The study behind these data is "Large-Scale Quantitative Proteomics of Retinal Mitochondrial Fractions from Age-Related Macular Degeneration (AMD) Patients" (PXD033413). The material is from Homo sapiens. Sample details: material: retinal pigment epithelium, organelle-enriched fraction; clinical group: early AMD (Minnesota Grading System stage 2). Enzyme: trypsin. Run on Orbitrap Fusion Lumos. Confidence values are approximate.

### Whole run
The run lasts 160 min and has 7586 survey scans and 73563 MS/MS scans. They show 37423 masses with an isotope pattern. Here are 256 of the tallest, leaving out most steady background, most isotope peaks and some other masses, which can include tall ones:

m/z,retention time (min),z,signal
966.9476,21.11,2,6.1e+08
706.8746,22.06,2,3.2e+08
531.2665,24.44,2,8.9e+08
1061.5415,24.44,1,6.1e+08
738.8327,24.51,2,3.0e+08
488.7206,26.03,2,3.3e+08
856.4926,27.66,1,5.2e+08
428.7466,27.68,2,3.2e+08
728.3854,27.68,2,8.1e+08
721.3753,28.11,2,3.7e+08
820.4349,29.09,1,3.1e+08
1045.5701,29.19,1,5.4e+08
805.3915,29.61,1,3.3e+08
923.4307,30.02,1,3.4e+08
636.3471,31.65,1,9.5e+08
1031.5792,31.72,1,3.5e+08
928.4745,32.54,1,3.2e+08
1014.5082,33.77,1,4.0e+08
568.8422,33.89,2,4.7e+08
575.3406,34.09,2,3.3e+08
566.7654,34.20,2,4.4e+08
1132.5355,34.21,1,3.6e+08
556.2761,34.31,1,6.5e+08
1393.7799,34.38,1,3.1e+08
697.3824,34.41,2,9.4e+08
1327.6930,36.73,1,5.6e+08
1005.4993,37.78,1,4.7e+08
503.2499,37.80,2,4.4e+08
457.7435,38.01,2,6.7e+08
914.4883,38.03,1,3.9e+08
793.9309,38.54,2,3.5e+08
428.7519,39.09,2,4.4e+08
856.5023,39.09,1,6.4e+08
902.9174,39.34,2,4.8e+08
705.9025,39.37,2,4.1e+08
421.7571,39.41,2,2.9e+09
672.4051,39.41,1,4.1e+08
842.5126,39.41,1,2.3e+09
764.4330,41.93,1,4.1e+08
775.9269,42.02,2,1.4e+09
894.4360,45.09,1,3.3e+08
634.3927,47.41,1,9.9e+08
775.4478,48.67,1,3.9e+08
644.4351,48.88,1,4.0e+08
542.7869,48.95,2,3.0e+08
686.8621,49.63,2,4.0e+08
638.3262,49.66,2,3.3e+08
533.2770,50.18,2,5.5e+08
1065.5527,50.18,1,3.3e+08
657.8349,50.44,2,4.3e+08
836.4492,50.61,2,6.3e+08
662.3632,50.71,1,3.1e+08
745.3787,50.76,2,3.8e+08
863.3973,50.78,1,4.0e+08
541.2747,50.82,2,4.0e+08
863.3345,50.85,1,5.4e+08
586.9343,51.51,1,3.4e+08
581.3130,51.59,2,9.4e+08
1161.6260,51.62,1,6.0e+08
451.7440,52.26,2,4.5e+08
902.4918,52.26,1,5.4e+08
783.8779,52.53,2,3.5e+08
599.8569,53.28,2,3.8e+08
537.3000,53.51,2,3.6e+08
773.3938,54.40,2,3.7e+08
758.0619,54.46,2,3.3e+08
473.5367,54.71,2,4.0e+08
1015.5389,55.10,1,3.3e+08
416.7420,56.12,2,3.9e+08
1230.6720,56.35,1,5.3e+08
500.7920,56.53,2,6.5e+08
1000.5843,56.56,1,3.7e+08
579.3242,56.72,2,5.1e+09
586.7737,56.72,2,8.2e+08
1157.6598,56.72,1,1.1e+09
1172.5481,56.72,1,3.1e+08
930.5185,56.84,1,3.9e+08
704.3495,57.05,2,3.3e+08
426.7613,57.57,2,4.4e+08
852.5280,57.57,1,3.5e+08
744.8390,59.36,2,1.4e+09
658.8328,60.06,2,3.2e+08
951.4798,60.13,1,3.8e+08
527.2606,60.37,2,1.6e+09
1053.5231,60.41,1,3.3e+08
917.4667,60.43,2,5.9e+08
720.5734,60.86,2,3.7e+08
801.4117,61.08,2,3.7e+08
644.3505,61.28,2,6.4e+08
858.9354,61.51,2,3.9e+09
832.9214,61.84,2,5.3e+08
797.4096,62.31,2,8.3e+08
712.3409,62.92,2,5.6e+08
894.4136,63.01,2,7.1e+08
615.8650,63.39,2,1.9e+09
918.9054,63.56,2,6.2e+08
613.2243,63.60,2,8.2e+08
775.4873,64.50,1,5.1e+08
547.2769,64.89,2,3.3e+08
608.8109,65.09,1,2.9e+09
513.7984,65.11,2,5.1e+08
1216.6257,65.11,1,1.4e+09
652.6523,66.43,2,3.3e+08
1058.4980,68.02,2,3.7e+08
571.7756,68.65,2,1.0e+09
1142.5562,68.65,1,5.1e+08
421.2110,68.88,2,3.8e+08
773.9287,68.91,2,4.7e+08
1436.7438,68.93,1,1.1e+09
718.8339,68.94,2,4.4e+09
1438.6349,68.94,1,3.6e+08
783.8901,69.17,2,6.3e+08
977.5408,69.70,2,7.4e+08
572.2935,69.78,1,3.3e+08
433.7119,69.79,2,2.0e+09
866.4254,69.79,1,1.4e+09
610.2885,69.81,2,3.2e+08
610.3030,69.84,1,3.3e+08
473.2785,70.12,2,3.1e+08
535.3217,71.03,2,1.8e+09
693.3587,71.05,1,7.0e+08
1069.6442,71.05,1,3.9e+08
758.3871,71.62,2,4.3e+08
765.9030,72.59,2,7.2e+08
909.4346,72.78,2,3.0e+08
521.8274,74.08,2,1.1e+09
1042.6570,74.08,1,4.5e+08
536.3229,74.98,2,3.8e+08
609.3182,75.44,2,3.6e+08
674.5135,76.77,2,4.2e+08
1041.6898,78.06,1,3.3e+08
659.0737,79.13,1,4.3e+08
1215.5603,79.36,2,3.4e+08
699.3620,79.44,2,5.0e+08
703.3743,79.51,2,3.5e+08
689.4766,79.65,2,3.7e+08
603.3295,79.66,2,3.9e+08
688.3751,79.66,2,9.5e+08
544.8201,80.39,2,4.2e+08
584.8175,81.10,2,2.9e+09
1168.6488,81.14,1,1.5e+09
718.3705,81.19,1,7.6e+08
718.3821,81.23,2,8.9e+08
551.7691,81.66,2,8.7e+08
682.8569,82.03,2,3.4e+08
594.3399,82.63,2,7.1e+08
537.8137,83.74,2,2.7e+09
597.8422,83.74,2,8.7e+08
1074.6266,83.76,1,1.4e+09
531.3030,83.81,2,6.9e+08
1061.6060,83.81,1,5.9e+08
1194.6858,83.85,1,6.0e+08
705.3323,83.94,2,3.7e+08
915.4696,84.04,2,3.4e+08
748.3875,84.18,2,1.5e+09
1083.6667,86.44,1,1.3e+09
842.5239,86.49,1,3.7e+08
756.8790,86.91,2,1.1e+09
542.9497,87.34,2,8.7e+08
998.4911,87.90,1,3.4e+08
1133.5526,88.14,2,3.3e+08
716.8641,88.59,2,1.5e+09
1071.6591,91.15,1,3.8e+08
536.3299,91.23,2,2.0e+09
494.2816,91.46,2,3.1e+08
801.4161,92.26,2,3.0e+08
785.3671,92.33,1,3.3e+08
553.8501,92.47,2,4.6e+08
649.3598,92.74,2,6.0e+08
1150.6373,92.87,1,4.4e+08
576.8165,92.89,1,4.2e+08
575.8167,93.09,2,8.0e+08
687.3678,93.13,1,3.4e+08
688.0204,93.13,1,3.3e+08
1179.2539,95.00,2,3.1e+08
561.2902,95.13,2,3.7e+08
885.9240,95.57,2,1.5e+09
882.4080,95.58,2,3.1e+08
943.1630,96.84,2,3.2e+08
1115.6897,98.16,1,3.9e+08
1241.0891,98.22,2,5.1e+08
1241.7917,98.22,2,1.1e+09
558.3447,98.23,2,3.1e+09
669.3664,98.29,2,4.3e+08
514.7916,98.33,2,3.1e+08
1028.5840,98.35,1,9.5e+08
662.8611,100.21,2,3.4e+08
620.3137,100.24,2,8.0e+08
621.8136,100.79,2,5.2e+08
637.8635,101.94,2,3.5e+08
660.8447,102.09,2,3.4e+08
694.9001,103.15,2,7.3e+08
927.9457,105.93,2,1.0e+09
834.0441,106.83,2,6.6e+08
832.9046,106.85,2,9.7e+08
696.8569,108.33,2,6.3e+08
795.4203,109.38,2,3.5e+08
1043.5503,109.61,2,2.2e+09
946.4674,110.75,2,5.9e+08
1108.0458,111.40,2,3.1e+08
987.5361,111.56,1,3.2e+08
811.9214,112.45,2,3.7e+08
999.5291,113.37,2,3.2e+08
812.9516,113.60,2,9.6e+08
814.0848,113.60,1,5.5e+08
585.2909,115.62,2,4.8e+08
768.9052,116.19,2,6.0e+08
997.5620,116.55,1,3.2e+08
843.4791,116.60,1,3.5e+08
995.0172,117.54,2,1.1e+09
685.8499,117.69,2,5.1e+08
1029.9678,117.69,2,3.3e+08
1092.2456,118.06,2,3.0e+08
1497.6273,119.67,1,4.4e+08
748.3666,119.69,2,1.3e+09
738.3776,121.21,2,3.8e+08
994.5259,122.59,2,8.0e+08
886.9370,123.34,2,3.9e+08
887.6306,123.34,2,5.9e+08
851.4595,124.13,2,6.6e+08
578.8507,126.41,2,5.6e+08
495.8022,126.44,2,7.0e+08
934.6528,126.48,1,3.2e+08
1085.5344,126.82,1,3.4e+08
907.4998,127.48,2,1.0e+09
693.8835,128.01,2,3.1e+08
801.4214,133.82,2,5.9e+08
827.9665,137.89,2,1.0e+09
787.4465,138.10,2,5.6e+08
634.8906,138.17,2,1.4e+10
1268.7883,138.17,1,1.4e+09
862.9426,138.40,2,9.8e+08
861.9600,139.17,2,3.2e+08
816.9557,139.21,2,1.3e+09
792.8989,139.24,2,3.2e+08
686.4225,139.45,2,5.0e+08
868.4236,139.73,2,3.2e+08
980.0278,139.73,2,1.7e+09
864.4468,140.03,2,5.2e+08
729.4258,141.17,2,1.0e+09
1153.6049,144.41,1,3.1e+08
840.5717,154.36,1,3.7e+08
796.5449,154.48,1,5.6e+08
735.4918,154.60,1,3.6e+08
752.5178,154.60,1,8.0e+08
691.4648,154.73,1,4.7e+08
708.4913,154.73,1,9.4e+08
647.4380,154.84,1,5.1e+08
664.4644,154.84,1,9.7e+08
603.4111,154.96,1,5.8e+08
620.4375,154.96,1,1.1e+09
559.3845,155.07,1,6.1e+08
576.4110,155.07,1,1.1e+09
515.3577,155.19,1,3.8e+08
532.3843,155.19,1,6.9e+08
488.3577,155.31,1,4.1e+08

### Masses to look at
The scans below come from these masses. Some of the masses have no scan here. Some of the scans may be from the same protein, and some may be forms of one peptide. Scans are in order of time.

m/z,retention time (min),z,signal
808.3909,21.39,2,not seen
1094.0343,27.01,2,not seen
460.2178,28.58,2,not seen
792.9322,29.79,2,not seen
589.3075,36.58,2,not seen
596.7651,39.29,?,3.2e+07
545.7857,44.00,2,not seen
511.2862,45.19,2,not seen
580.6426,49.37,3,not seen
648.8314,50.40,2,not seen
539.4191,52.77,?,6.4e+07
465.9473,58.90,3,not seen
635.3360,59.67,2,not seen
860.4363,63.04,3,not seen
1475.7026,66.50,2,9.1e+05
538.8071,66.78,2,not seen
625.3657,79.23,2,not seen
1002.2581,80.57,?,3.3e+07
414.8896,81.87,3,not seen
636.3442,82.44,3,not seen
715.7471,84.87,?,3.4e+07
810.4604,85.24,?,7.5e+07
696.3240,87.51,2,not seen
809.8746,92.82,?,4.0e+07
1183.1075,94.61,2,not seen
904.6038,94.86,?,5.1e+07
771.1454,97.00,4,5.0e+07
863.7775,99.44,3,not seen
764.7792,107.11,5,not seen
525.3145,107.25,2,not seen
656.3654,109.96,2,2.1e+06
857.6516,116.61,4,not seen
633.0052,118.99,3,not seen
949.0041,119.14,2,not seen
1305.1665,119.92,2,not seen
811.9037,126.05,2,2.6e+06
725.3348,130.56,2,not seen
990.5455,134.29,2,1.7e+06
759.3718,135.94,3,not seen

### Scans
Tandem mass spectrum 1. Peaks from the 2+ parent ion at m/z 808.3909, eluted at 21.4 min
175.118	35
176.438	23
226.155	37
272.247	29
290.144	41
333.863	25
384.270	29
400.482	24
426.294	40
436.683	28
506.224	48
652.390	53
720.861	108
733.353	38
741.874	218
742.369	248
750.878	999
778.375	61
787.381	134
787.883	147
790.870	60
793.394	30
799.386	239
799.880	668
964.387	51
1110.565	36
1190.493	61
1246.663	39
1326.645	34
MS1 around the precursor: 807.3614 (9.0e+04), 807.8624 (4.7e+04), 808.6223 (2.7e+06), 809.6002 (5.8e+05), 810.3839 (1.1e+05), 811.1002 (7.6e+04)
Putative peptide: LRRPEGASNESERD, 0.90
Source protein: Peroxisomal membrane protein PEX14 (PEX14, O75381)
Fragment annotation:
parent-NH3²⁺ 799.880
b13²⁺ isotope 742.369
parent-H2O²⁺ 799.386
b13²⁺ 741.874
y11 1190.493
b5 652.390
y4 506.224
y2 290.144
b3 426.294
b10 1110.565
b12 1326.645

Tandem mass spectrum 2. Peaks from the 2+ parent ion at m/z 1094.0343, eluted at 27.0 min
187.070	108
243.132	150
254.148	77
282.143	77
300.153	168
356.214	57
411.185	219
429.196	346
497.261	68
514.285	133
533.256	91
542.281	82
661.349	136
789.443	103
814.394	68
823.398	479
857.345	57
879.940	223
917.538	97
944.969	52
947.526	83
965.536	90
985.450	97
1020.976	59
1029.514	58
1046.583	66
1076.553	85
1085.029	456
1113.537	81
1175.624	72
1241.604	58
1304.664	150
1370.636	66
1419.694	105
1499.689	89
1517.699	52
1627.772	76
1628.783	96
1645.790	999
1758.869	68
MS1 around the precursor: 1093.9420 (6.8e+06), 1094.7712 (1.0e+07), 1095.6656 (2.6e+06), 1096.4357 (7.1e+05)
Putative peptide: unknown

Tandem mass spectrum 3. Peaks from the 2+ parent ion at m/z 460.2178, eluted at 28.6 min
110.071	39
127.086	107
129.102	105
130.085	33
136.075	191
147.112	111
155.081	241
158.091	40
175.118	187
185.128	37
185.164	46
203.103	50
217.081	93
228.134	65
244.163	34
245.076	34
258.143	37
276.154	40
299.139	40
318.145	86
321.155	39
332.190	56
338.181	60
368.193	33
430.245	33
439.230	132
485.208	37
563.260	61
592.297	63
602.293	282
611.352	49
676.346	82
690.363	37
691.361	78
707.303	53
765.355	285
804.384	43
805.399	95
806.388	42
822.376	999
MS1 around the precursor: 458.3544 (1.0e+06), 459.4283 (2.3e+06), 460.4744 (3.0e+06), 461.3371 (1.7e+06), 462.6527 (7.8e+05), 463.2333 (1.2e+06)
Putative peptide: PGYYTYR, 0.99
Source protein: Receptor for retinol uptake STRA6 (STRA6, Q9BX79)
Fragment annotation:
y6 822.376
y5 765.355
y4 602.293
b2 155.081
imm Y 136.075
y1 175.118
y3 439.230
a2 127.086
b3 318.145
y2 338.181
y1-NH3 158.091
y2-NH3 321.155

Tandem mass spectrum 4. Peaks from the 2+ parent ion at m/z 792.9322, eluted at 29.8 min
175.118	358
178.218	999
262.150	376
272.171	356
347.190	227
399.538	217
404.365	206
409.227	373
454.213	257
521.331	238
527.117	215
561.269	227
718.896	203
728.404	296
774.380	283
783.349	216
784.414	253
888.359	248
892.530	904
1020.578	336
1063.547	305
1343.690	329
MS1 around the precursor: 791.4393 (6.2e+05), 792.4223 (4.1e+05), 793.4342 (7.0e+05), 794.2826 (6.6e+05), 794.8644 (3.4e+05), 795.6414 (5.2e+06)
Putative peptide: LQGEHQGSLIIHPR, 0.90
Source protein: Protein-tyrosine kinase 2-beta (PTK2B, Q14289)
Fragment annotation:
y8 892.530
y3 409.227
y1 175.118
y2 272.171
y9 1020.578
b10 1063.547
parent-NH3²⁺ 784.414

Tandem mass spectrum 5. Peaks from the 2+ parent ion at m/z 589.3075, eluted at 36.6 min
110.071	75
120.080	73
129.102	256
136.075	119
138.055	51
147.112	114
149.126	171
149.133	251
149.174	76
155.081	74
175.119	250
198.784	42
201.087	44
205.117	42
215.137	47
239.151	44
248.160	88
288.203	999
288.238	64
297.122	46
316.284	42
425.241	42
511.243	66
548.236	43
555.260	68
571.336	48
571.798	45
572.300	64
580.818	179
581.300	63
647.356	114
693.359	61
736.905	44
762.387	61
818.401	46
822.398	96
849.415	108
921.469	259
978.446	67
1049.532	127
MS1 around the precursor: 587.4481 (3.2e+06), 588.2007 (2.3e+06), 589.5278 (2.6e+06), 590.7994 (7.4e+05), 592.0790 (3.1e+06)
Putative peptide: KQVEELFER, 0.90; alternatively KQRM(+15.99)NTDIR, 0.10
The fragments do not clearly separate these candidates.
Fragment annotation (best match):
y7 921.469
y1 175.119
y8 1049.532
y6 822.398
imm F 120.080
y5 693.359
b2-H2O 239.151

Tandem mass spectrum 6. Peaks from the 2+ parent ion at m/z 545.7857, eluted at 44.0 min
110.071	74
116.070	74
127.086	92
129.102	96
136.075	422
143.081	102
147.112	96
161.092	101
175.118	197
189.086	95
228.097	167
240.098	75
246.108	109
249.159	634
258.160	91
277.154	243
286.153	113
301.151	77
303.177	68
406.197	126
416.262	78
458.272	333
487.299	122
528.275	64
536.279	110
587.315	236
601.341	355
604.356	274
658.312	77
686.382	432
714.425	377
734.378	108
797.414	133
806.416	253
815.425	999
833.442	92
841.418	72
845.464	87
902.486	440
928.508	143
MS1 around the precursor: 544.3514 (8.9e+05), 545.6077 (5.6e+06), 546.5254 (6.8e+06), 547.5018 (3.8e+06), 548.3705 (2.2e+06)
Putative peptide: STGMLNAIQR, 0.99
Source protein: Transmembrane protein 168 (TMEM168, Q9H0V1)
Fragment annotation:
y8 902.486
y6 714.425
y5 601.341
y1 175.118
b3-H2O 228.097
y4 487.299
y2-NH3 286.153
b3 246.108
a2 161.092
b2 189.086
y7 845.464
y3 416.262
y2 303.177
Probably co-isolated: YLEVEPVSR (2+, m/z 546.29): b2 277.154, b3 406.197, y4 458.272, y5 587.315, y6 686.382, y7 815.425, y8 928.508

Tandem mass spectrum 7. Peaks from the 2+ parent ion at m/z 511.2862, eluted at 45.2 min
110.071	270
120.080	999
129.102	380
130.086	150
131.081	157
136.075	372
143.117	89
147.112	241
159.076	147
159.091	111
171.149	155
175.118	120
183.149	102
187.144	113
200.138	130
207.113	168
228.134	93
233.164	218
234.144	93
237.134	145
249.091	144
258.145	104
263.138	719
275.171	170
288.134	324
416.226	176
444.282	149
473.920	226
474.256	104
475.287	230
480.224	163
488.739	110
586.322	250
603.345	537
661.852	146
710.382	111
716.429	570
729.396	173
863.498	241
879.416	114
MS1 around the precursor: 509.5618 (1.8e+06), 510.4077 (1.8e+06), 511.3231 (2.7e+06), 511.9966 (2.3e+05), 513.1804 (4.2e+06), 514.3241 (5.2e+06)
Putative peptide: ASFLQTVQK, 0.99
Source protein: Evolutionarily conserved signaling intermediate in Toll pathway, mitochondrial (ECSIT, Q9BQ95)
Fragment annotation:
imm F 120.080
y6 716.429
y5 603.345
y1-H2O 129.102
b3-H2O 288.134
y5-NH3 586.322
y1 147.112
y7 863.498
y4 475.287
b7-H2O 729.396
y2 275.171
a2 131.081
y1-NH3 130.086
b2 159.076
int(VQ-CO) 200.138
y2-NH3 258.145
int(VQ) 228.134

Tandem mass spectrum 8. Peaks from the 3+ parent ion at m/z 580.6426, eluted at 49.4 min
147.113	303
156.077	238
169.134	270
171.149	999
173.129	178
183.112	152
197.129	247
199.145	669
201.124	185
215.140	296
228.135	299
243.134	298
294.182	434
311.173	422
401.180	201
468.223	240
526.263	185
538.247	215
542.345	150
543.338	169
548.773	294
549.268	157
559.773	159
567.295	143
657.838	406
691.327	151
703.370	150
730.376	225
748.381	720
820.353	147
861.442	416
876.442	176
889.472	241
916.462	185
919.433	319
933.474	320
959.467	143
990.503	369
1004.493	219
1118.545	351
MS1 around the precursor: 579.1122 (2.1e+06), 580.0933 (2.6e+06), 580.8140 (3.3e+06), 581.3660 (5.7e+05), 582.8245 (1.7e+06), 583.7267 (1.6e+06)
Putative peptide: VVLNPVNAGQPLHASSH, 0.99
Source protein: Inositol 1,4,5-trisphosphate-gated calcium channel ITPR1 (ITPR1, Q14643)
Fragment annotation:
a2 171.149
y7 748.381
b2 199.145
int(NPV) 311.173
y13²⁺ 657.838
y11 1118.545
y9 933.474
int(LN) 228.135
int(PV-CO) 169.134
int(PV) 197.129
y1 156.077
y7-H2O 730.376
y10 1004.493
y5 538.247
y4 401.180
y8 876.442
y11²⁺ 559.773
int(PVNAGQ) 567.295

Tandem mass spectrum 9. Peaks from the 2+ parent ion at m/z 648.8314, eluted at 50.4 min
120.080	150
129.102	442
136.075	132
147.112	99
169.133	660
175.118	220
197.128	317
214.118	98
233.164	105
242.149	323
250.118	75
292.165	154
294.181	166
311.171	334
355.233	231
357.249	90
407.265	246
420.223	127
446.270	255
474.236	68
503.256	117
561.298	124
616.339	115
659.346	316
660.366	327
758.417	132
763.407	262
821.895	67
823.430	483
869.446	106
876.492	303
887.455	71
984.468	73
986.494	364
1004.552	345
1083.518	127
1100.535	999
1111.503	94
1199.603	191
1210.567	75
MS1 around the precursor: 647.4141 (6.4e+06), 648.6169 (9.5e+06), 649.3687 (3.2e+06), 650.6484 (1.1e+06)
Putative peptide: PVNYYVDTAVR, 0.99
Source protein: Small ribosomal subunit protein uS3 (RPS3, P23396)
Fragment annotation:
y9 1100.535
a2 169.133
y7 823.430
y8 986.494
b3 311.171
y6 660.366
b2 197.128
y4 446.270
y1 175.118
y10 1199.603
imm Y 136.075
y9-NH3 1083.518
y5 561.298
int(VN) 214.118
b4 474.236

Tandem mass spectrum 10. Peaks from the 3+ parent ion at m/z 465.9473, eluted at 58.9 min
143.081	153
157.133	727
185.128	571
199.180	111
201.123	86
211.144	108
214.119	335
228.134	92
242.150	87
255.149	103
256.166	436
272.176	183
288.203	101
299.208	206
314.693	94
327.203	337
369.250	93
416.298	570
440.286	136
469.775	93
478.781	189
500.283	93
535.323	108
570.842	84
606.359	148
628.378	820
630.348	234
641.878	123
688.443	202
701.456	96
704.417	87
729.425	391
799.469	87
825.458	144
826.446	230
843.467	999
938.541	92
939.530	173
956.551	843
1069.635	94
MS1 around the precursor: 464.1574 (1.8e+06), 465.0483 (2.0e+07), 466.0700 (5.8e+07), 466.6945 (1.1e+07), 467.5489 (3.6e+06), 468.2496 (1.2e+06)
Putative peptide: IAAAILNTPDLRK, 0.99
Source protein: Aspartate aminotransferase, mitochondrial (GOT2, P00505)
Fragment annotation:
y7 843.467
y8 956.551
y5 628.378
a2 157.133
b2 185.128
y3 416.298
b3 256.166
y6 729.425
b4 327.203
int(AAA) 214.119
y7-NH3 826.446
a4 299.208
y8²⁺ 478.781
y8-NH3 939.530
int(AA) 143.081
y11²⁺ 606.359
y7-H2O 825.458
b5 440.286
y12²⁺ 641.878
y9²⁺ 535.323
y5²⁺ 314.693
y9 1069.635
int(AAIL) 369.250
y8-H2O²⁺ 469.775
int(LN) 228.134
y8-H2O 938.541
y10²⁺ 570.842

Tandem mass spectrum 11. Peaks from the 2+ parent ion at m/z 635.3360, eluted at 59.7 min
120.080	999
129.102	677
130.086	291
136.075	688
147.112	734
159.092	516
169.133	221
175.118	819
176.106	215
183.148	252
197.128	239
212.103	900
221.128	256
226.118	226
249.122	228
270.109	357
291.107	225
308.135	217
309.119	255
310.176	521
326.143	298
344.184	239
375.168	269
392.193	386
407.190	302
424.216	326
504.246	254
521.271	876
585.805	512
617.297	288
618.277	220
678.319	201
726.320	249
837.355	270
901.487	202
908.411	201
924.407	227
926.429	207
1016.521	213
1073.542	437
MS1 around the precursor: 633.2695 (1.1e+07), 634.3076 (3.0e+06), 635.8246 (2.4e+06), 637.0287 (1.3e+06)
Putative peptide: VPGDIDEVNALK, 0.99
Source protein: Rho GTPase-activating protein 39 (ARHGAP39, Q9C0H5)
Fragment annotation:
y1 147.112
y1-H2O 129.102
y11²⁺ 585.805
y10 1073.542
int(PGD) 270.109
y1-NH3 130.086
b7 726.320
b2 197.128
a2 169.133
y9 1016.521
y8 901.487

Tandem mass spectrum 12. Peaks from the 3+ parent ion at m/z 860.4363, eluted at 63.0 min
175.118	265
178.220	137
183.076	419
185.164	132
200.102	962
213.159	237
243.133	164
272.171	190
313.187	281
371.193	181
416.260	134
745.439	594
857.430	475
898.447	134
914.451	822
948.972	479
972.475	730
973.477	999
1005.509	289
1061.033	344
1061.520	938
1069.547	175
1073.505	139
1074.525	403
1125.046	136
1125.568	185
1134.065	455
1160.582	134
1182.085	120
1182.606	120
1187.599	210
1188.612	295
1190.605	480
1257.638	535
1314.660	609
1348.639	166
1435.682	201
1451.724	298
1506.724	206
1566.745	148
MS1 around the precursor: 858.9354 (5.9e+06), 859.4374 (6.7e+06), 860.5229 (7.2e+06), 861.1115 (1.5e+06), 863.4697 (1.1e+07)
Putative peptide: AQLEQLTTKDHGPVFGPC(+57.02)SQLPR, 0.99
Source protein: Retinaldehyde-binding protein 1 (RLBP1, P12271)
Fragment annotation:
b2 200.102
y9 1061.520
y8 914.451
y12 1314.660
y11 1257.638
y21²⁺ 1190.605
y17²⁺ 948.972
y7 857.430
y20²⁺ 1134.065
b2-NH3 183.076
y19-NH3²⁺ 1061.033
y13 1451.724
y18²⁺ 1005.509
b3 313.187
y1 175.118
y2 272.171
int(QLE) 371.193
y19²⁺ 1069.547
int(LE) 243.133
y14 1566.745
y20-H2O²⁺ 1125.046
y10 1160.582
y16²⁺ 898.447
y21-NH3²⁺ 1182.085

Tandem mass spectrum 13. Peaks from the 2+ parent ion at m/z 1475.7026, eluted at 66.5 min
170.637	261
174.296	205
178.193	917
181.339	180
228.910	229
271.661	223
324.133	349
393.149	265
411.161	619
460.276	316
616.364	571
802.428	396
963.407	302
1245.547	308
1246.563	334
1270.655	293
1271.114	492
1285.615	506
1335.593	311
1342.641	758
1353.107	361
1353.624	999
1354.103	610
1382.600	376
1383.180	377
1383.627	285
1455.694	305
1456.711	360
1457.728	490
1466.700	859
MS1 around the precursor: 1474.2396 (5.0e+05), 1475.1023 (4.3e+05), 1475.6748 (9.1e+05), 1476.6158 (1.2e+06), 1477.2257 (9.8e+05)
Putative peptide: EGHSPEGSTVTYHLLGPQEEGEGVVDVK, 0.90
Source protein: Peroxisomal membrane protein PEX14 (PEX14, O75381)
Fragment annotation:
parent-H2O²⁺ 1466.700
y13 1342.641
b4 411.161
y6 616.364
y12 1285.615
y8 802.428
b13 1382.600
b26²⁺ 1353.107
b3 324.133
y4 460.276
b12 1245.547
b10-H2O 963.407
y24²⁺ 1270.655
b4-H2O 393.149

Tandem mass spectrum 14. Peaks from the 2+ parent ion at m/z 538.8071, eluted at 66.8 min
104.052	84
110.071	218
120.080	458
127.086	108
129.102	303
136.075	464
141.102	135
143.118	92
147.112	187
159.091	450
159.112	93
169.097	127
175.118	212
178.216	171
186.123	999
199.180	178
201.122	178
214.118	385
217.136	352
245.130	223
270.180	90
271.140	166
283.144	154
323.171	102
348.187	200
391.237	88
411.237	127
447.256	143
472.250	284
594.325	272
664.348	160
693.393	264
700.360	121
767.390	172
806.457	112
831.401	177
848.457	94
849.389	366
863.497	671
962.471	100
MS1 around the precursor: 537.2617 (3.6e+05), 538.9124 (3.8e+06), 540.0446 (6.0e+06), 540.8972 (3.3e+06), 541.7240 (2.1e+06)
Putative peptide: NVGLVFVNSK, 0.99
Source protein: Mineralization regulator ANKH (ANKH, Q9HCJ1)
Fragment annotation:
a2 186.123
y8 863.497
imm F 120.080
b2 214.118
y1-H2O 129.102
y5 594.325
y6 693.393
y3 348.187
y1 147.112
b3 271.140
y4 447.256
int(VGL) 270.180

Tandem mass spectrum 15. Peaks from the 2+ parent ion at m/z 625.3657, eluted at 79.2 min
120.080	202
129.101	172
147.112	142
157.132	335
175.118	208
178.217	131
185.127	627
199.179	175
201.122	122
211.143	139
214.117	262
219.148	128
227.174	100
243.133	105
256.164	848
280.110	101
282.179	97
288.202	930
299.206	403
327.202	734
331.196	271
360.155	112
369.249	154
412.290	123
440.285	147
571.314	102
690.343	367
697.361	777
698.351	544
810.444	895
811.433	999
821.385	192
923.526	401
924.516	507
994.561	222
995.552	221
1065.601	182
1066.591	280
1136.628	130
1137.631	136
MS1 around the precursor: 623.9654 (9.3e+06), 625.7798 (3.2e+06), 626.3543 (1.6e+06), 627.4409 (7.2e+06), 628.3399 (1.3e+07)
Against scan 10, this peptide measures about 146.10 Da lighter. Recurring here: that scan's b2, b3, b4 and b5. Moved by the same mass: that scan's y7 to 697.361 (y6 here), y8 to 810.444 (y7 here), y9 to 923.526 (y8 here).
Putative peptide: IAAAILNTPD(-18.01)LR, 0.65; alternatively IAAAILNT(-18.01)PDLR, 0.25
Positional isomers that this scan does not fully resolve.
Source protein: Aspartate aminotransferase, mitochondrial (GOT2, P00505)
Fragment annotation (best match):
y2 288.202
y7 810.444
b3 256.164
y6 697.361
b4 327.202
b2 185.127
a4 299.206
y8 923.526
a2 157.132
int(AAA) 214.117
y9 994.561
y1 175.118
y10 1065.601
int(IL-CO) 199.179
int(AAIL) 369.249
b5 440.285
y11 isotope 1137.631
y11 1136.628
a5 412.290
int(IL) 227.174

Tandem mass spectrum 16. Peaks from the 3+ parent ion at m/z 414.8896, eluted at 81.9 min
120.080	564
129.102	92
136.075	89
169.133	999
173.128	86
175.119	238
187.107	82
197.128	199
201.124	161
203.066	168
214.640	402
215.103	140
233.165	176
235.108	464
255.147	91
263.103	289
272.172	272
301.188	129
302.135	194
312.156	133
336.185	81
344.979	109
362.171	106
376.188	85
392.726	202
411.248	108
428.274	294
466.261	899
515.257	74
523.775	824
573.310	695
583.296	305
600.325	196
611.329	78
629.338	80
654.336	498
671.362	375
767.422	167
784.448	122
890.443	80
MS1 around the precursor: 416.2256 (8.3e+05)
Putative peptide: PVDFLAGDRPR, 0.99
Source protein: Receptor for retinol uptake STRA6 (STRA6, Q9BX79)
Fragment annotation:
a2 169.133
y8²⁺ 466.261
y9²⁺ 523.775
y10²⁺ 573.310
imm F 120.080
y6-NH3 654.336
int(DF-CO) 235.108
y3²⁺ 214.640
y6 671.362
y5-NH3 583.296
y3 428.274
int(DF) 263.103
y2 272.172
y1 175.119
y7²⁺ 392.726
b2 197.128
y5 600.325
y7-NH3 767.422
int(VD) 215.103
b3 312.156
y7 784.448
y3-NH3 411.248
int(VDF) 362.171
y2-NH3 255.147
int(DFL) 376.188
int(VD-CO) 187.107
y6²⁺ 336.185
y9-NH3²⁺ 515.257

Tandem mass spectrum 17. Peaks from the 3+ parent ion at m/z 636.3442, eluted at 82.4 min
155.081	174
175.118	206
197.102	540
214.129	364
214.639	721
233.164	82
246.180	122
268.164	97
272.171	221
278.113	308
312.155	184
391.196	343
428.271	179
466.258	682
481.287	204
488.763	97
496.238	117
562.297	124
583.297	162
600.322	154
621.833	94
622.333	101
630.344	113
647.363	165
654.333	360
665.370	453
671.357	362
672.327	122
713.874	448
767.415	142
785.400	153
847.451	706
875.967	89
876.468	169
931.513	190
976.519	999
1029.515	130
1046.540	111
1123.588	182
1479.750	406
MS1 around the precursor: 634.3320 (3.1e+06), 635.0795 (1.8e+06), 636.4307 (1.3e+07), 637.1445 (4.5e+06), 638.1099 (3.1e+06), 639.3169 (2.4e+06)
Against scan 16, the neutral mass is about 664.36 Da heavier. Recurring here: that scan's y1, y2, y3, y3²⁺, y5, y6 and y8²⁺. Shifted by that mass: that scan's b3 to 976.519 (b10 here).
Putative peptide: GRPGLPSPVDFLAGDRPR, 0.99
Source protein: Receptor for retinol uptake STRA6 (STRA6, Q9BX79)
Fragment annotation:
b10 976.519
y3²⁺ 214.639
y16²⁺ 847.451
y8²⁺ 466.258
b2-NH3 197.102
b7 665.370
y13²⁺ 713.874
b15 1479.750
b2 214.129
y6 671.357
y6-NH3 654.333
y2 272.171
y1 175.118
b5 481.287
y8 931.513
int(PVD) 312.155
b11 1123.588
y3 428.271
int(PG) 155.081
b7-H2O 647.363
y5-NH3 583.297
y5 600.322
y7-NH3 767.415
y9-NH3 1029.515
b11²⁺ 562.297
int(PSPVD) 496.238
parent-H2O³⁺ 630.344
y9 1046.540
y11²⁺ isotope 622.333
int(PGL) 268.164
b10²⁺ 488.763
y11²⁺ 621.833

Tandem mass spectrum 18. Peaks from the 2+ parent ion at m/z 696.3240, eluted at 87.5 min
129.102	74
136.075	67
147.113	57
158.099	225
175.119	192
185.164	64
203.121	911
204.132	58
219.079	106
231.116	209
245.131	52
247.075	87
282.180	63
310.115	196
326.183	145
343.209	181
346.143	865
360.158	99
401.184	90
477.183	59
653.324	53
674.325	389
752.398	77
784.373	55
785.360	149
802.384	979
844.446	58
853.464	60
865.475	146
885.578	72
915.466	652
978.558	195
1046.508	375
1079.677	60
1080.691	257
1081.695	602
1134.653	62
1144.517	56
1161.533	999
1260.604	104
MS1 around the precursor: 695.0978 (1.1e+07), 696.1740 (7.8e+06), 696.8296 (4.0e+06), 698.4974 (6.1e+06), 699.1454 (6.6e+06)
Putative peptide: MVDMLQD(-18.01)SFPAR, 0.70; alternatively MVDMLQDS(-18.01)FPAR, 0.20
Positional isomers that this scan does not fully resolve.
Source protein: Retinaldehyde-binding protein 1 (RLBP1, P12271)
Fragment annotation (best match):
y10 1161.533
y7 802.384
a2 203.121
b3 346.143
y8 915.466
y6 674.325
y9 1046.508
b2 231.116
y1 175.119
y3 343.209
y7-NH3 785.360
y3-NH3 326.183
int(DM-CO) 219.079
y11 1260.604
int(DML) 360.158
int(DM) 247.075
b4 477.183
y10-NH3 1144.517
y7-H2O 784.373
int(ML) 245.131

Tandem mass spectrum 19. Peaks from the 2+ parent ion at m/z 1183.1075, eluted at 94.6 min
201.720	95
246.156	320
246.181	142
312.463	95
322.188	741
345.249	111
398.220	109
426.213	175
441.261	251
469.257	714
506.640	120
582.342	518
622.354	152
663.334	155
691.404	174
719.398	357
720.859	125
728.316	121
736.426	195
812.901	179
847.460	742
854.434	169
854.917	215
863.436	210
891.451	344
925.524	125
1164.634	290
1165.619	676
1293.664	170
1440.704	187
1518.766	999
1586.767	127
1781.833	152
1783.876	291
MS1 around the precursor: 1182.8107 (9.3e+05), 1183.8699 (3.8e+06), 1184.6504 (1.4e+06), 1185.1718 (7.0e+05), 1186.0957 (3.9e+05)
Putative peptide: AIHFIHQPWYFTTTYNVVK, 0.99
Source protein: Retinaldehyde-binding protein 1 (RLBP1, P12271)
Fragment annotation:
y12 1518.766
b7 847.460
b3 322.188
b4 469.257
b5 582.342
b6 719.398
y14 1783.876
a4 441.261
b14-H2O²⁺ 863.436
b11 1440.704
b13-H2O²⁺ 812.901
a6 691.404
b10 1293.664
y5 622.354
y2 246.181
b11²⁺ 720.859
y3 345.249
int(IHF) 398.220

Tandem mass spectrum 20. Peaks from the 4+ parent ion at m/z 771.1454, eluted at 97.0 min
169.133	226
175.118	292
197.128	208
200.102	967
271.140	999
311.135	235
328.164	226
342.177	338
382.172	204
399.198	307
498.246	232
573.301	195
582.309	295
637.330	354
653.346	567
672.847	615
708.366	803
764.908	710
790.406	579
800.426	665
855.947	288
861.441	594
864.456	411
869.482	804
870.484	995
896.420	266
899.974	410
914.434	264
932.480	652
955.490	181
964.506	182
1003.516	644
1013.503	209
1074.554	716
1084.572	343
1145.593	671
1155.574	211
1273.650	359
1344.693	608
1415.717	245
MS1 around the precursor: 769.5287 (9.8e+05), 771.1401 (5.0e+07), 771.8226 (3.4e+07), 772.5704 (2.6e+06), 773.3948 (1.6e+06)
Putative peptide: GAAAQGQTQTVAAQAQALAAQAAAAAHAAQAHR, 0.99
Source protein: Phosphatidylinositol 4-kinase type 2-alpha (PI4K2A, Q9BTU6)
Fragment annotation:
b4 271.140
b3 200.102
y15²⁺ 708.366
y11 1074.554
y16²⁺ 764.908
y12 1145.593
y17²⁺ 800.426
y9 932.480
y10 1003.516
y14²⁺ 672.847
y14 1344.693
y8 861.441
y7 790.406
y6 653.346
y18²⁺ 864.456
y19²⁺ 899.974
y13 1273.650
y13²⁺ 637.330
y23²⁺ 1084.572
int(AAAQ) 342.177
b5 399.198
y5 582.309
y1 175.118
y18-NH3²⁺ 855.947
b10-H2O 896.420
b10 914.434
y15 1415.717
b13 1155.574
b11 1013.503
b5-NH3 382.172
y12²⁺ 573.301
y20-NH3²⁺ 955.490

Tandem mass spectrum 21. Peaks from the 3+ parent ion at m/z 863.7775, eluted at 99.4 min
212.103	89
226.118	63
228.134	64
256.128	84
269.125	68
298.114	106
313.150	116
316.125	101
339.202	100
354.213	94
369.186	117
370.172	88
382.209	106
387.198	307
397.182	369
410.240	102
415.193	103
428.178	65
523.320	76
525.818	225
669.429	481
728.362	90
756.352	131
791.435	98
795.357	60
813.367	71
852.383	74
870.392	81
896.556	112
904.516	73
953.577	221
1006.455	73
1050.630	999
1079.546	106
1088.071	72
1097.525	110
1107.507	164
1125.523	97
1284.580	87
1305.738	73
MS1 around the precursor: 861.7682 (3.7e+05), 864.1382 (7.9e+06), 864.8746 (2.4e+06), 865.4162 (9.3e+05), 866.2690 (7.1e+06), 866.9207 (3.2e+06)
Putative peptide: GSGGGVPGGSETGGLGGPGTPGGGLPQLALK, 0.60; alternatively other, 0.40
Source protein: Peroxisomal membrane protein 11B (PEX11B, O96011), if the peptide is right
Fragment annotation:
y11 1050.630
y6 669.429
b6-H2O 397.182
a6 387.198
y11²⁺ 525.818
y10 953.577
int(GPGT) 313.150
y9 896.556
b5-H2O 298.114
int(PGGGL) 382.209
b6 415.193
int(PQLA) 410.240
b5 316.125
int(LPQ) 339.202
int(PGG) 212.103
b17 1284.580
int(PGT) 256.128
int(PQLAL) 523.320
y25²⁺ 1088.071
int(GGPG) 269.125
int(PGGSE) 428.178
int(GGL) 228.134
int(PQ) 226.118

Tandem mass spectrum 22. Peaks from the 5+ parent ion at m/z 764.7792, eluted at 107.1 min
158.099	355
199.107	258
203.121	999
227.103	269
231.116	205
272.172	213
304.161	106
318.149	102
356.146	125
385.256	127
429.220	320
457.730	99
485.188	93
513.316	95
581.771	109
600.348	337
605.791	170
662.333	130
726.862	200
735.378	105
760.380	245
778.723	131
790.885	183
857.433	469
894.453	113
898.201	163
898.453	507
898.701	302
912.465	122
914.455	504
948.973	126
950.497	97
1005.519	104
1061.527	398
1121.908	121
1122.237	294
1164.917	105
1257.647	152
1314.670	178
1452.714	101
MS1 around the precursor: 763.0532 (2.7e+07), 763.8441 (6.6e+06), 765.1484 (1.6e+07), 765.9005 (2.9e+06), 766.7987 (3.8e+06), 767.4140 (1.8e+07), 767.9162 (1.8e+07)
Against scan 12, this peptide measures about 1240.57 Da heavier. Shared peaks include scan 12's y7, y8, y9, y11, y12, y16²⁺, y17²⁺ and y18²⁺.
Putative peptide: MVPEEEQELRAQLEQLTTKDHGPVFGPC(+57.02)SQLPR, 0.99
Source protein: Retinaldehyde-binding protein 1 (RLBP1, P12271)
Fragment annotation:
a2 203.121
y16²⁺ 898.453
y8 914.455
y7 857.433
y9 1061.527
y5 600.348
y7²⁺ 429.220
y29³⁺ isotope 1122.237
int(PE) 227.103
int(PE-CO) 199.107
y6 760.380
y2 272.172
b2 231.116
y12 1314.670
y11 1257.647
y3 385.256
y17²⁺ 948.973
int(PEE) 356.146
y24³⁺ 912.465
y29³⁺ 1121.908
y30³⁺ 1164.917
y18²⁺ 1005.519
y8²⁺ 457.730
y4 513.316
int(PEEE) 485.188

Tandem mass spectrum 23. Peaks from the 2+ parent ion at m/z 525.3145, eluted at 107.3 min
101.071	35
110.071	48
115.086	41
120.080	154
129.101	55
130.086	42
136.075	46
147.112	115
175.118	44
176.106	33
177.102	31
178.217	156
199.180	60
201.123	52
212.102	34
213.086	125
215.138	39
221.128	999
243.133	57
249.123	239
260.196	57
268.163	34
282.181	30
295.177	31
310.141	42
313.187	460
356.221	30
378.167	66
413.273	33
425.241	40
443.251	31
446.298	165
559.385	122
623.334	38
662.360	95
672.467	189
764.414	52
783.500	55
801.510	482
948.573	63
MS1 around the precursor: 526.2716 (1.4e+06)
Putative peptide: TFELISVIK, 0.99
Source protein: Receptor-type tyrosine-protein phosphatase zeta (PTPRZ1, P23471)
Fragment annotation:
a2 221.128
y7 801.510
b2 249.123
y6 672.467
y4 446.298
imm F 120.080
y5 559.385
y1 147.112
b3 378.167
y8 948.573
int(EL) 243.133
y2 260.196
y7-H2O 783.500
y1-H2O 129.101
int(IS) 201.123
y1-NH3 130.086
y4-NH3²⁺ 215.138
int(LISV) 413.273
int(ELIS) 443.251
int(ELI) 356.221

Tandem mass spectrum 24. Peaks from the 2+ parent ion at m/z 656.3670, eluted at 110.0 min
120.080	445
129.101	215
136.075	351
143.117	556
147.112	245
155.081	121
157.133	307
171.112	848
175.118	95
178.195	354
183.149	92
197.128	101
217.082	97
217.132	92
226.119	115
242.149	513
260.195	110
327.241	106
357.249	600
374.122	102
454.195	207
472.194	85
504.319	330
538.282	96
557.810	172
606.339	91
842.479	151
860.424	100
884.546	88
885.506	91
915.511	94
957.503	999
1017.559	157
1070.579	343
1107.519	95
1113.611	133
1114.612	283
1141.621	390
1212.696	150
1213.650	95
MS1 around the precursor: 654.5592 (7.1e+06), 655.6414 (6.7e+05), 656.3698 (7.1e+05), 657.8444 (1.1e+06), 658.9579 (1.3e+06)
Putative peptide: VAAIDN(-17.03)GLAFPLK, 0.70; alternatively other, 0.30
Source protein: Phosphatidylinositol 4-kinase type 2-alpha (PI4K2A, Q9BTU6), if the peptide is right
Fragment annotation:
y9 957.503
b2 171.112
y3 357.249
a2 143.117
b3 242.149
imm F 120.080
y11 1141.621
y10 1070.579
y4 504.319
y1 147.112
y1-H2O 129.101
y8 842.479
y2 260.195

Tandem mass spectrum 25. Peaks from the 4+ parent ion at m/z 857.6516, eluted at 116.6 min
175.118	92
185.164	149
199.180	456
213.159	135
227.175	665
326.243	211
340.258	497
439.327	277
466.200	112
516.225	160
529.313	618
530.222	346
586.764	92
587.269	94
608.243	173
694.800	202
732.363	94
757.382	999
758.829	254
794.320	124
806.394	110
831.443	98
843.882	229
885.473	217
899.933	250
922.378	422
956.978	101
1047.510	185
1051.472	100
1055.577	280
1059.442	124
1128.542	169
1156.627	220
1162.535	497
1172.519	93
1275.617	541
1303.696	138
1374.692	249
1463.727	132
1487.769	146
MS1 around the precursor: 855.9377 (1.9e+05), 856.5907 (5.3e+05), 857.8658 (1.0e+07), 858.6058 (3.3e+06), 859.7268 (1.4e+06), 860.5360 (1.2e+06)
Putative peptide: (-18.01)-EGSTHNWQHITDQIGMFC(+57.02)FTGLKPEQVER, 0.70; alternatively other, 0.30
Source protein: Aspartate aminotransferase, mitochondrial (GOT2, P00505), if the peptide is right
Fragment annotation:
y6 757.382
b8 922.378
b9²⁺ 530.222
y9 1055.577
b13²⁺ 758.829
y15²⁺ 899.933
b15²⁺ 843.882
y10 1156.627
y7 885.473
b12²⁺ 694.800
b6 608.243
y19²⁺ 1128.542
y11 1303.696
y12 1463.727
b9 1059.442
b7 794.320
y12²⁺ 732.363
b10²⁺ isotope 587.269
b10 1172.519
y1 175.118
b10²⁺ 586.764

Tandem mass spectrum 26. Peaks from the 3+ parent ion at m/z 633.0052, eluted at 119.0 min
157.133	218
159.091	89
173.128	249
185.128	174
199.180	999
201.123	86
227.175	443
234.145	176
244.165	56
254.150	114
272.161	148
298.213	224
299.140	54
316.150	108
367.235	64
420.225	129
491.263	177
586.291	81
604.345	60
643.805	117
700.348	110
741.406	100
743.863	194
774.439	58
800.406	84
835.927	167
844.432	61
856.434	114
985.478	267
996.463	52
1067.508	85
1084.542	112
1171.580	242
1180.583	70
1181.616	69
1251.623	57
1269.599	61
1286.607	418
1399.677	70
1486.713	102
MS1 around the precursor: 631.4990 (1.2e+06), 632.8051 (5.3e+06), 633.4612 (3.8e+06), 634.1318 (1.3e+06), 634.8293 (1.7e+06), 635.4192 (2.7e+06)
Putative peptide: LIALSIDSVEDHLAWSK, 0.99
Source protein: Peroxiredoxin-6 (PRDX6, P30041)
Fragment annotation:
a2 199.180
b2 227.175
y11 1286.607
y8 985.478
int(LS-CO) 173.128
y10 1171.580
b3 298.213
int(IA-CO) 157.133
y13²⁺ 743.863
y4 491.263
y2 234.145
int(IA) 185.128
y15²⁺ 835.927
int(ALS) 272.161
y3 420.225
y11²⁺ 643.805
int(ALS-H2O) 254.150
y7 856.434
y9 1084.542
y12²⁺ 700.348
int(SID) 316.150
y13 1486.713
y6 741.406
imm W 159.091
int(LS) 201.123
y9-NH3 1067.508
y14²⁺ 800.406
y10²⁺ 586.291
y12 1399.677
y5 604.345

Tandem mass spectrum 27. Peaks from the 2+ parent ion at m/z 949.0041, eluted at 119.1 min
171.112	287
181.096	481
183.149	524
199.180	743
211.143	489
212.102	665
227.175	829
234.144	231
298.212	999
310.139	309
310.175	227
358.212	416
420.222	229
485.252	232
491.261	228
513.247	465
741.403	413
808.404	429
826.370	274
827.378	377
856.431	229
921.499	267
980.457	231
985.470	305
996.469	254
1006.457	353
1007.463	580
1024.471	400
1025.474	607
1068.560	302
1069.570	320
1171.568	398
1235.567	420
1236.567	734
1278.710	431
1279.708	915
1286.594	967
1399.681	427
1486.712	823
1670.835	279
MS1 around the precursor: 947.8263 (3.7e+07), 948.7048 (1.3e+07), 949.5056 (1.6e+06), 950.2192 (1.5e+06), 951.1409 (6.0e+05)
Same neutral mass as scan 26, at another charge and at about the same time. The peaks in common include that scan's y4, y6, y7, y8, y10, y11, y12 and y13.
Putative peptide: LIALSIDSVEDHLAWSK, 0.99
Source protein: Peroxiredoxin-6 (PRDX6, P30041)
Fragment annotation:
b3 298.212
y11 1286.594
b2 227.175
y13 1486.712
a2 199.180
y12 1399.681
y6 741.403
y10 1171.568
y8 985.470
y15 1670.835
y2 234.144
y7 856.431
y3 420.222
y4 491.261

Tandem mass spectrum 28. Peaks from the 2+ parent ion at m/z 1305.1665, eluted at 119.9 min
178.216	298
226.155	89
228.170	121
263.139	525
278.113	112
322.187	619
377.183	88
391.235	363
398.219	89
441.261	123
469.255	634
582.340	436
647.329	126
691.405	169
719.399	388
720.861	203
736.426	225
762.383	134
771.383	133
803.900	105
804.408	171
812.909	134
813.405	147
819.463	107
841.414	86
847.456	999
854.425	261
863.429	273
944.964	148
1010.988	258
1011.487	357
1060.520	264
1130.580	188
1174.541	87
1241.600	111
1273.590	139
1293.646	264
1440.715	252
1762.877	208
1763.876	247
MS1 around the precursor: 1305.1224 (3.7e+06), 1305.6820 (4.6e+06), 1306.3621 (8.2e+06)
Relative to scan 19, the neutral mass is about 244.12 Da heavier. Recurring here: scan 19's b3, b4, b5, b6, b7, b10, b11 and b11²⁺. Shifted by that mass: scan 19's y12 to 1762.877 (y14 here).
Putative peptide: AIHFIHQPWYFTTTYNVVKPF, 0.99
Source protein: Retinaldehyde-binding protein 1 (RLBP1, P12271)
Fragment annotation:
b7 847.456
b4 469.255
b3 322.187
y2 263.139
b5 582.340
b6 719.399
y3 391.235
b16²⁺ isotope 1011.487
b14-H2O²⁺ 863.429
b10 1293.646
b17²⁺ 1060.520
b16²⁺ 1010.988
b11 1440.715
y14 isotope 1763.876
y14 1762.877
b11²⁺ 720.861
b9 1130.580
a6 691.405
b15-H2O²⁺ 944.964
b13-NH3²⁺ 813.405
b12-H2O²⁺ 762.383
b13-H2O²⁺ 812.909
b12²⁺ 771.383
b10²⁺ 647.329
a4 441.261
int(VK) 228.170
int(YN) 278.113
a7 819.463
int(KP) 226.155
int(IHF) 398.219
int(YNV) 377.183

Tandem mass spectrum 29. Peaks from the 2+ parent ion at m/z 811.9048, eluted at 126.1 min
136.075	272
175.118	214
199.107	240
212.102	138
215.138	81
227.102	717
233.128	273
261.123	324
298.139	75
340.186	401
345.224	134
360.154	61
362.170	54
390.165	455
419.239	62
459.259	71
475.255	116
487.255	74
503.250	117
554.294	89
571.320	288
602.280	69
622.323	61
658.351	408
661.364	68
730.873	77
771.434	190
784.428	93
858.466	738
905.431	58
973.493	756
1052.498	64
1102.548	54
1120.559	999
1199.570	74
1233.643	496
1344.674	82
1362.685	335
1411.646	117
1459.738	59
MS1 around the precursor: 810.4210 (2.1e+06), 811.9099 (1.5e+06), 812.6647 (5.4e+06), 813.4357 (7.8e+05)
Putative peptide: YPELFDSLSPEAVR, 0.99
Source protein: Retinaldehyde-binding protein 1 (RLBP1, P12271)
Fragment annotation:
y10 1120.559
y9 973.493
y8 858.466
int(PE) 227.102
y11 1233.643
b3 390.165
y6 658.351
int(PEL) 340.186
y12 1362.685
b2 261.123
y5 571.320
a2 233.128
imm Y 136.075
int(PE-CO) 199.107
y1 175.118
y7 771.434
y3 345.224
b4 503.250
a4 475.255
y5-NH3 554.294
y12-H2O 1344.674
int(PEA) 298.139
y9²⁺ 487.255
int(PELFD) 602.280
b9 1052.498
y13 1459.738
a3 362.170
y10-H2O 1102.548

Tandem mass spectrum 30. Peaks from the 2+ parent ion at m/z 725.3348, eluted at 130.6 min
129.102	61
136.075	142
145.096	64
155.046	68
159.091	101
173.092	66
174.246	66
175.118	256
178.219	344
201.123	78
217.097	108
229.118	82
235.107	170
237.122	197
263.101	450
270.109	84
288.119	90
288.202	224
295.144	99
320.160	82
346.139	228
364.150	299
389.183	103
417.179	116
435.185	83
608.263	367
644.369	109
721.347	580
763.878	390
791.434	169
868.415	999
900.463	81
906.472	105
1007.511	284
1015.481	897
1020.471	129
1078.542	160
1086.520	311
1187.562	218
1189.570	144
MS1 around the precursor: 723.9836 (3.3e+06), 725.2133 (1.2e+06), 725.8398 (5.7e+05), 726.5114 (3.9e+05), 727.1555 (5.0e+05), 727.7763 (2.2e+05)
Putative peptide: FDTAFFLC(+57.02)C(+57.02)LR, 0.99
Source protein: Acyl-coenzyme A diphosphatase NUDT19 (NUDT19, A8MXV4)
Fragment annotation:
y6 868.415
y7 1015.481
y5 721.347
b2 263.101
y4 608.263
y8 1086.520
b3 364.150
y1 175.118
b3-H2O 346.139
y2 288.202
y9 1187.562
a2 235.107
b4-H2O 417.179
int(FF) 295.144
int(DTA) 288.119
int(DTA-H2O) 270.109
b4 435.185
int(TAF) 320.160
int(TA) 173.092
int(TA-CO) 145.096

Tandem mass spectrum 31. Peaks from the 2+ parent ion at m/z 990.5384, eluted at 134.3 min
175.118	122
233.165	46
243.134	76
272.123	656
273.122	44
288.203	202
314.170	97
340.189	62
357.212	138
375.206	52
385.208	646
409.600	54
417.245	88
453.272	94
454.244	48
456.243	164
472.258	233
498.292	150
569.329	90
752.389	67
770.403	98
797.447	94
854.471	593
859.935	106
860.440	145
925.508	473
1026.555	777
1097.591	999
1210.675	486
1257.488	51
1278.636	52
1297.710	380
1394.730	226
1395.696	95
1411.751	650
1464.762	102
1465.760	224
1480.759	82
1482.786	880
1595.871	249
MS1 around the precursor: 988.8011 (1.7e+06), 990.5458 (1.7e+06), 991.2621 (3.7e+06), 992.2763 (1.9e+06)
Putative peptide: AAELIANSLATAGD(-18.01)GLIELR, 0.85; alternatively other, 0.15
Source protein: Prohibitin 1 (PHB1, P35232)
Fragment annotation:
y11 1097.591
y15 1482.786
y10 1026.555
b3 272.123
y14 1411.751
b4 385.208
y8 854.471
y12 1210.675
y9 925.508
y13 1297.710
y16 1595.871
y14-NH3 1394.730
y15-NH3 1465.760
y2 288.203
b5 498.292
a4 357.212
y1 175.118
b8 770.403
int(AEL) 314.170
y7 797.447
b6 569.329
y3 417.245
int(EL) 243.134
b8-H2O 752.389

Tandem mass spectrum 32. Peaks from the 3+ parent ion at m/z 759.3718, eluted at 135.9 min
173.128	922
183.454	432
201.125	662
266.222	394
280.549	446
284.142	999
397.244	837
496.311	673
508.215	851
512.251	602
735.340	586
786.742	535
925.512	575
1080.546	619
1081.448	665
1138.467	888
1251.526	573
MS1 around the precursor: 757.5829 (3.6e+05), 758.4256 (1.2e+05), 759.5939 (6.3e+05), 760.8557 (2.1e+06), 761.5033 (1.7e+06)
Putative peptide: SILTVPWVELGGEC(+57.02)NINC(+57.02)SK, 0.90
Source protein: Oxysterol-binding protein-related protein 9 (OSBPL9, Q96SU4)
Fragment annotation:
a2 173.128
y10 1138.467
y4 508.215
b4-H2O 397.244
b5-H2O 496.311
y9 1081.448
b2 201.125
int(PWVE) 512.251
y6 735.340
y11 1251.526

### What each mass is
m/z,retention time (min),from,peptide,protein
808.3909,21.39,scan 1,LRRPEGASNESERD,PEX14
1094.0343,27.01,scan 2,unknown,-
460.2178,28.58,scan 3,PGYYTYR,STRA6
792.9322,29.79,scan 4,LQGEHQGSLIIHPR,PTK2B
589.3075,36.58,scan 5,KQVEELFER,-
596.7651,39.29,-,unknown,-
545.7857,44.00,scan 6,STGMLNAIQR,TMEM168
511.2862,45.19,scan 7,ASFLQTVQK,ECSIT
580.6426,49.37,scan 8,VVLNPVNAGQPLHASSH,ITPR1
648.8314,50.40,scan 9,PVNYYVDTAVR,RPS3
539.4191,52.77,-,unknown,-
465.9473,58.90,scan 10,IAAAILNTPDLRK,GOT2
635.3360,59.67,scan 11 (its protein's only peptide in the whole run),VPGDIDEVNALK,ARHGAP39 (rests on one peptide)
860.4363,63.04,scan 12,AQLEQLTTKDHGPVFGPC(+57.02)SQLPR,RLBP1
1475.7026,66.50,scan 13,EGHSPEGSTVTYHLLGPQEEGEGVVDVK,PEX14
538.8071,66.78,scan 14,NVGLVFVNSK,ANKH
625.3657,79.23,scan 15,IAAAILNTPD(-18.01)LR (site uncertain),GOT2
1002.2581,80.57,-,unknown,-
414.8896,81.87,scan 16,PVDFLAGDRPR,STRA6
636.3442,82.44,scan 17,GRPGLPSPVDFLAGDRPR,STRA6
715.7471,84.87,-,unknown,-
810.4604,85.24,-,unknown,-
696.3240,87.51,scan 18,MVDMLQD(-18.01)SFPAR (site uncertain),RLBP1
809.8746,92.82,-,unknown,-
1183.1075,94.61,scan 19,AIHFIHQPWYFTTTYNVVK,RLBP1
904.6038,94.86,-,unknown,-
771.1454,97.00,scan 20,GAAAQGQTQTVAAQAQALAAQAAAAAHAAQAHR,PI4K2A
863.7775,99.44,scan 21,GSGGGVPGGSETGGLGGPGTPGGGLPQLALK (uncertain),"PEX11B, if the peptide is right"
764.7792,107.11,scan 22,MVPEEEQELRAQLEQLTTKDHGPVFGPC(+57.02)SQLPR,RLBP1
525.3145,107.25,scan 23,TFELISVIK,PTPRZ1
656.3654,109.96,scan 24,VAAIDN(-17.03)GLAFPLK (uncertain),"PI4K2A, if the peptide is right"
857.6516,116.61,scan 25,(-18.01)-EGSTHNWQHITDQIGMFC(+57.02)FTGLKPEQVER (uncertain),"GOT2, if the peptide is right"
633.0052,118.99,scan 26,LIALSIDSVEDHLAWSK,PRDX6
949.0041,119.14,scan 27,LIALSIDSVEDHLAWSK,PRDX6
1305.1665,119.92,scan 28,AIHFIHQPWYFTTTYNVVKPF,RLBP1
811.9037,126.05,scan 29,YPELFDSLSPEAVR,RLBP1
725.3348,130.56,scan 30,FDTAFFLC(+57.02)C(+57.02)LR,NUDT19
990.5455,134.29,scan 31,AAELIANSLATAGD(-18.01)GLIELR,PHB1
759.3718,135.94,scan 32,SILTVPWVELGGEC(+57.02)NINC(+57.02)SK,OSBPL9

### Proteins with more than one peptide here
- Scans 1 and 13: 2 peptides of Peroxisomal membrane protein PEX14 (PEX14, O75381). These scans cover residues 279-306 and 364-377 of its 377 residues.
- Scans 3, 16 and 17: 3 peptides of Receptor for retinol uptake STRA6 (STRA6, Q9BX79). These scans cover residues 83-100 and 561-567 of its 667 residues.
- Scans 10 and 15: 2 peptides of Aspartate aminotransferase, mitochondrial (GOT2, P00505). These scans cover residues 326-338 of its 430 residues. Scan 25 may belong here too.
- Scans 12, 18, 19, 22, 28 and 29: 6 peptides of Retinaldehyde-binding protein 1 (RLBP1, P12271). These scans cover residues 10-42, 124-137, 223-234 and 237-257 of its 317 residues.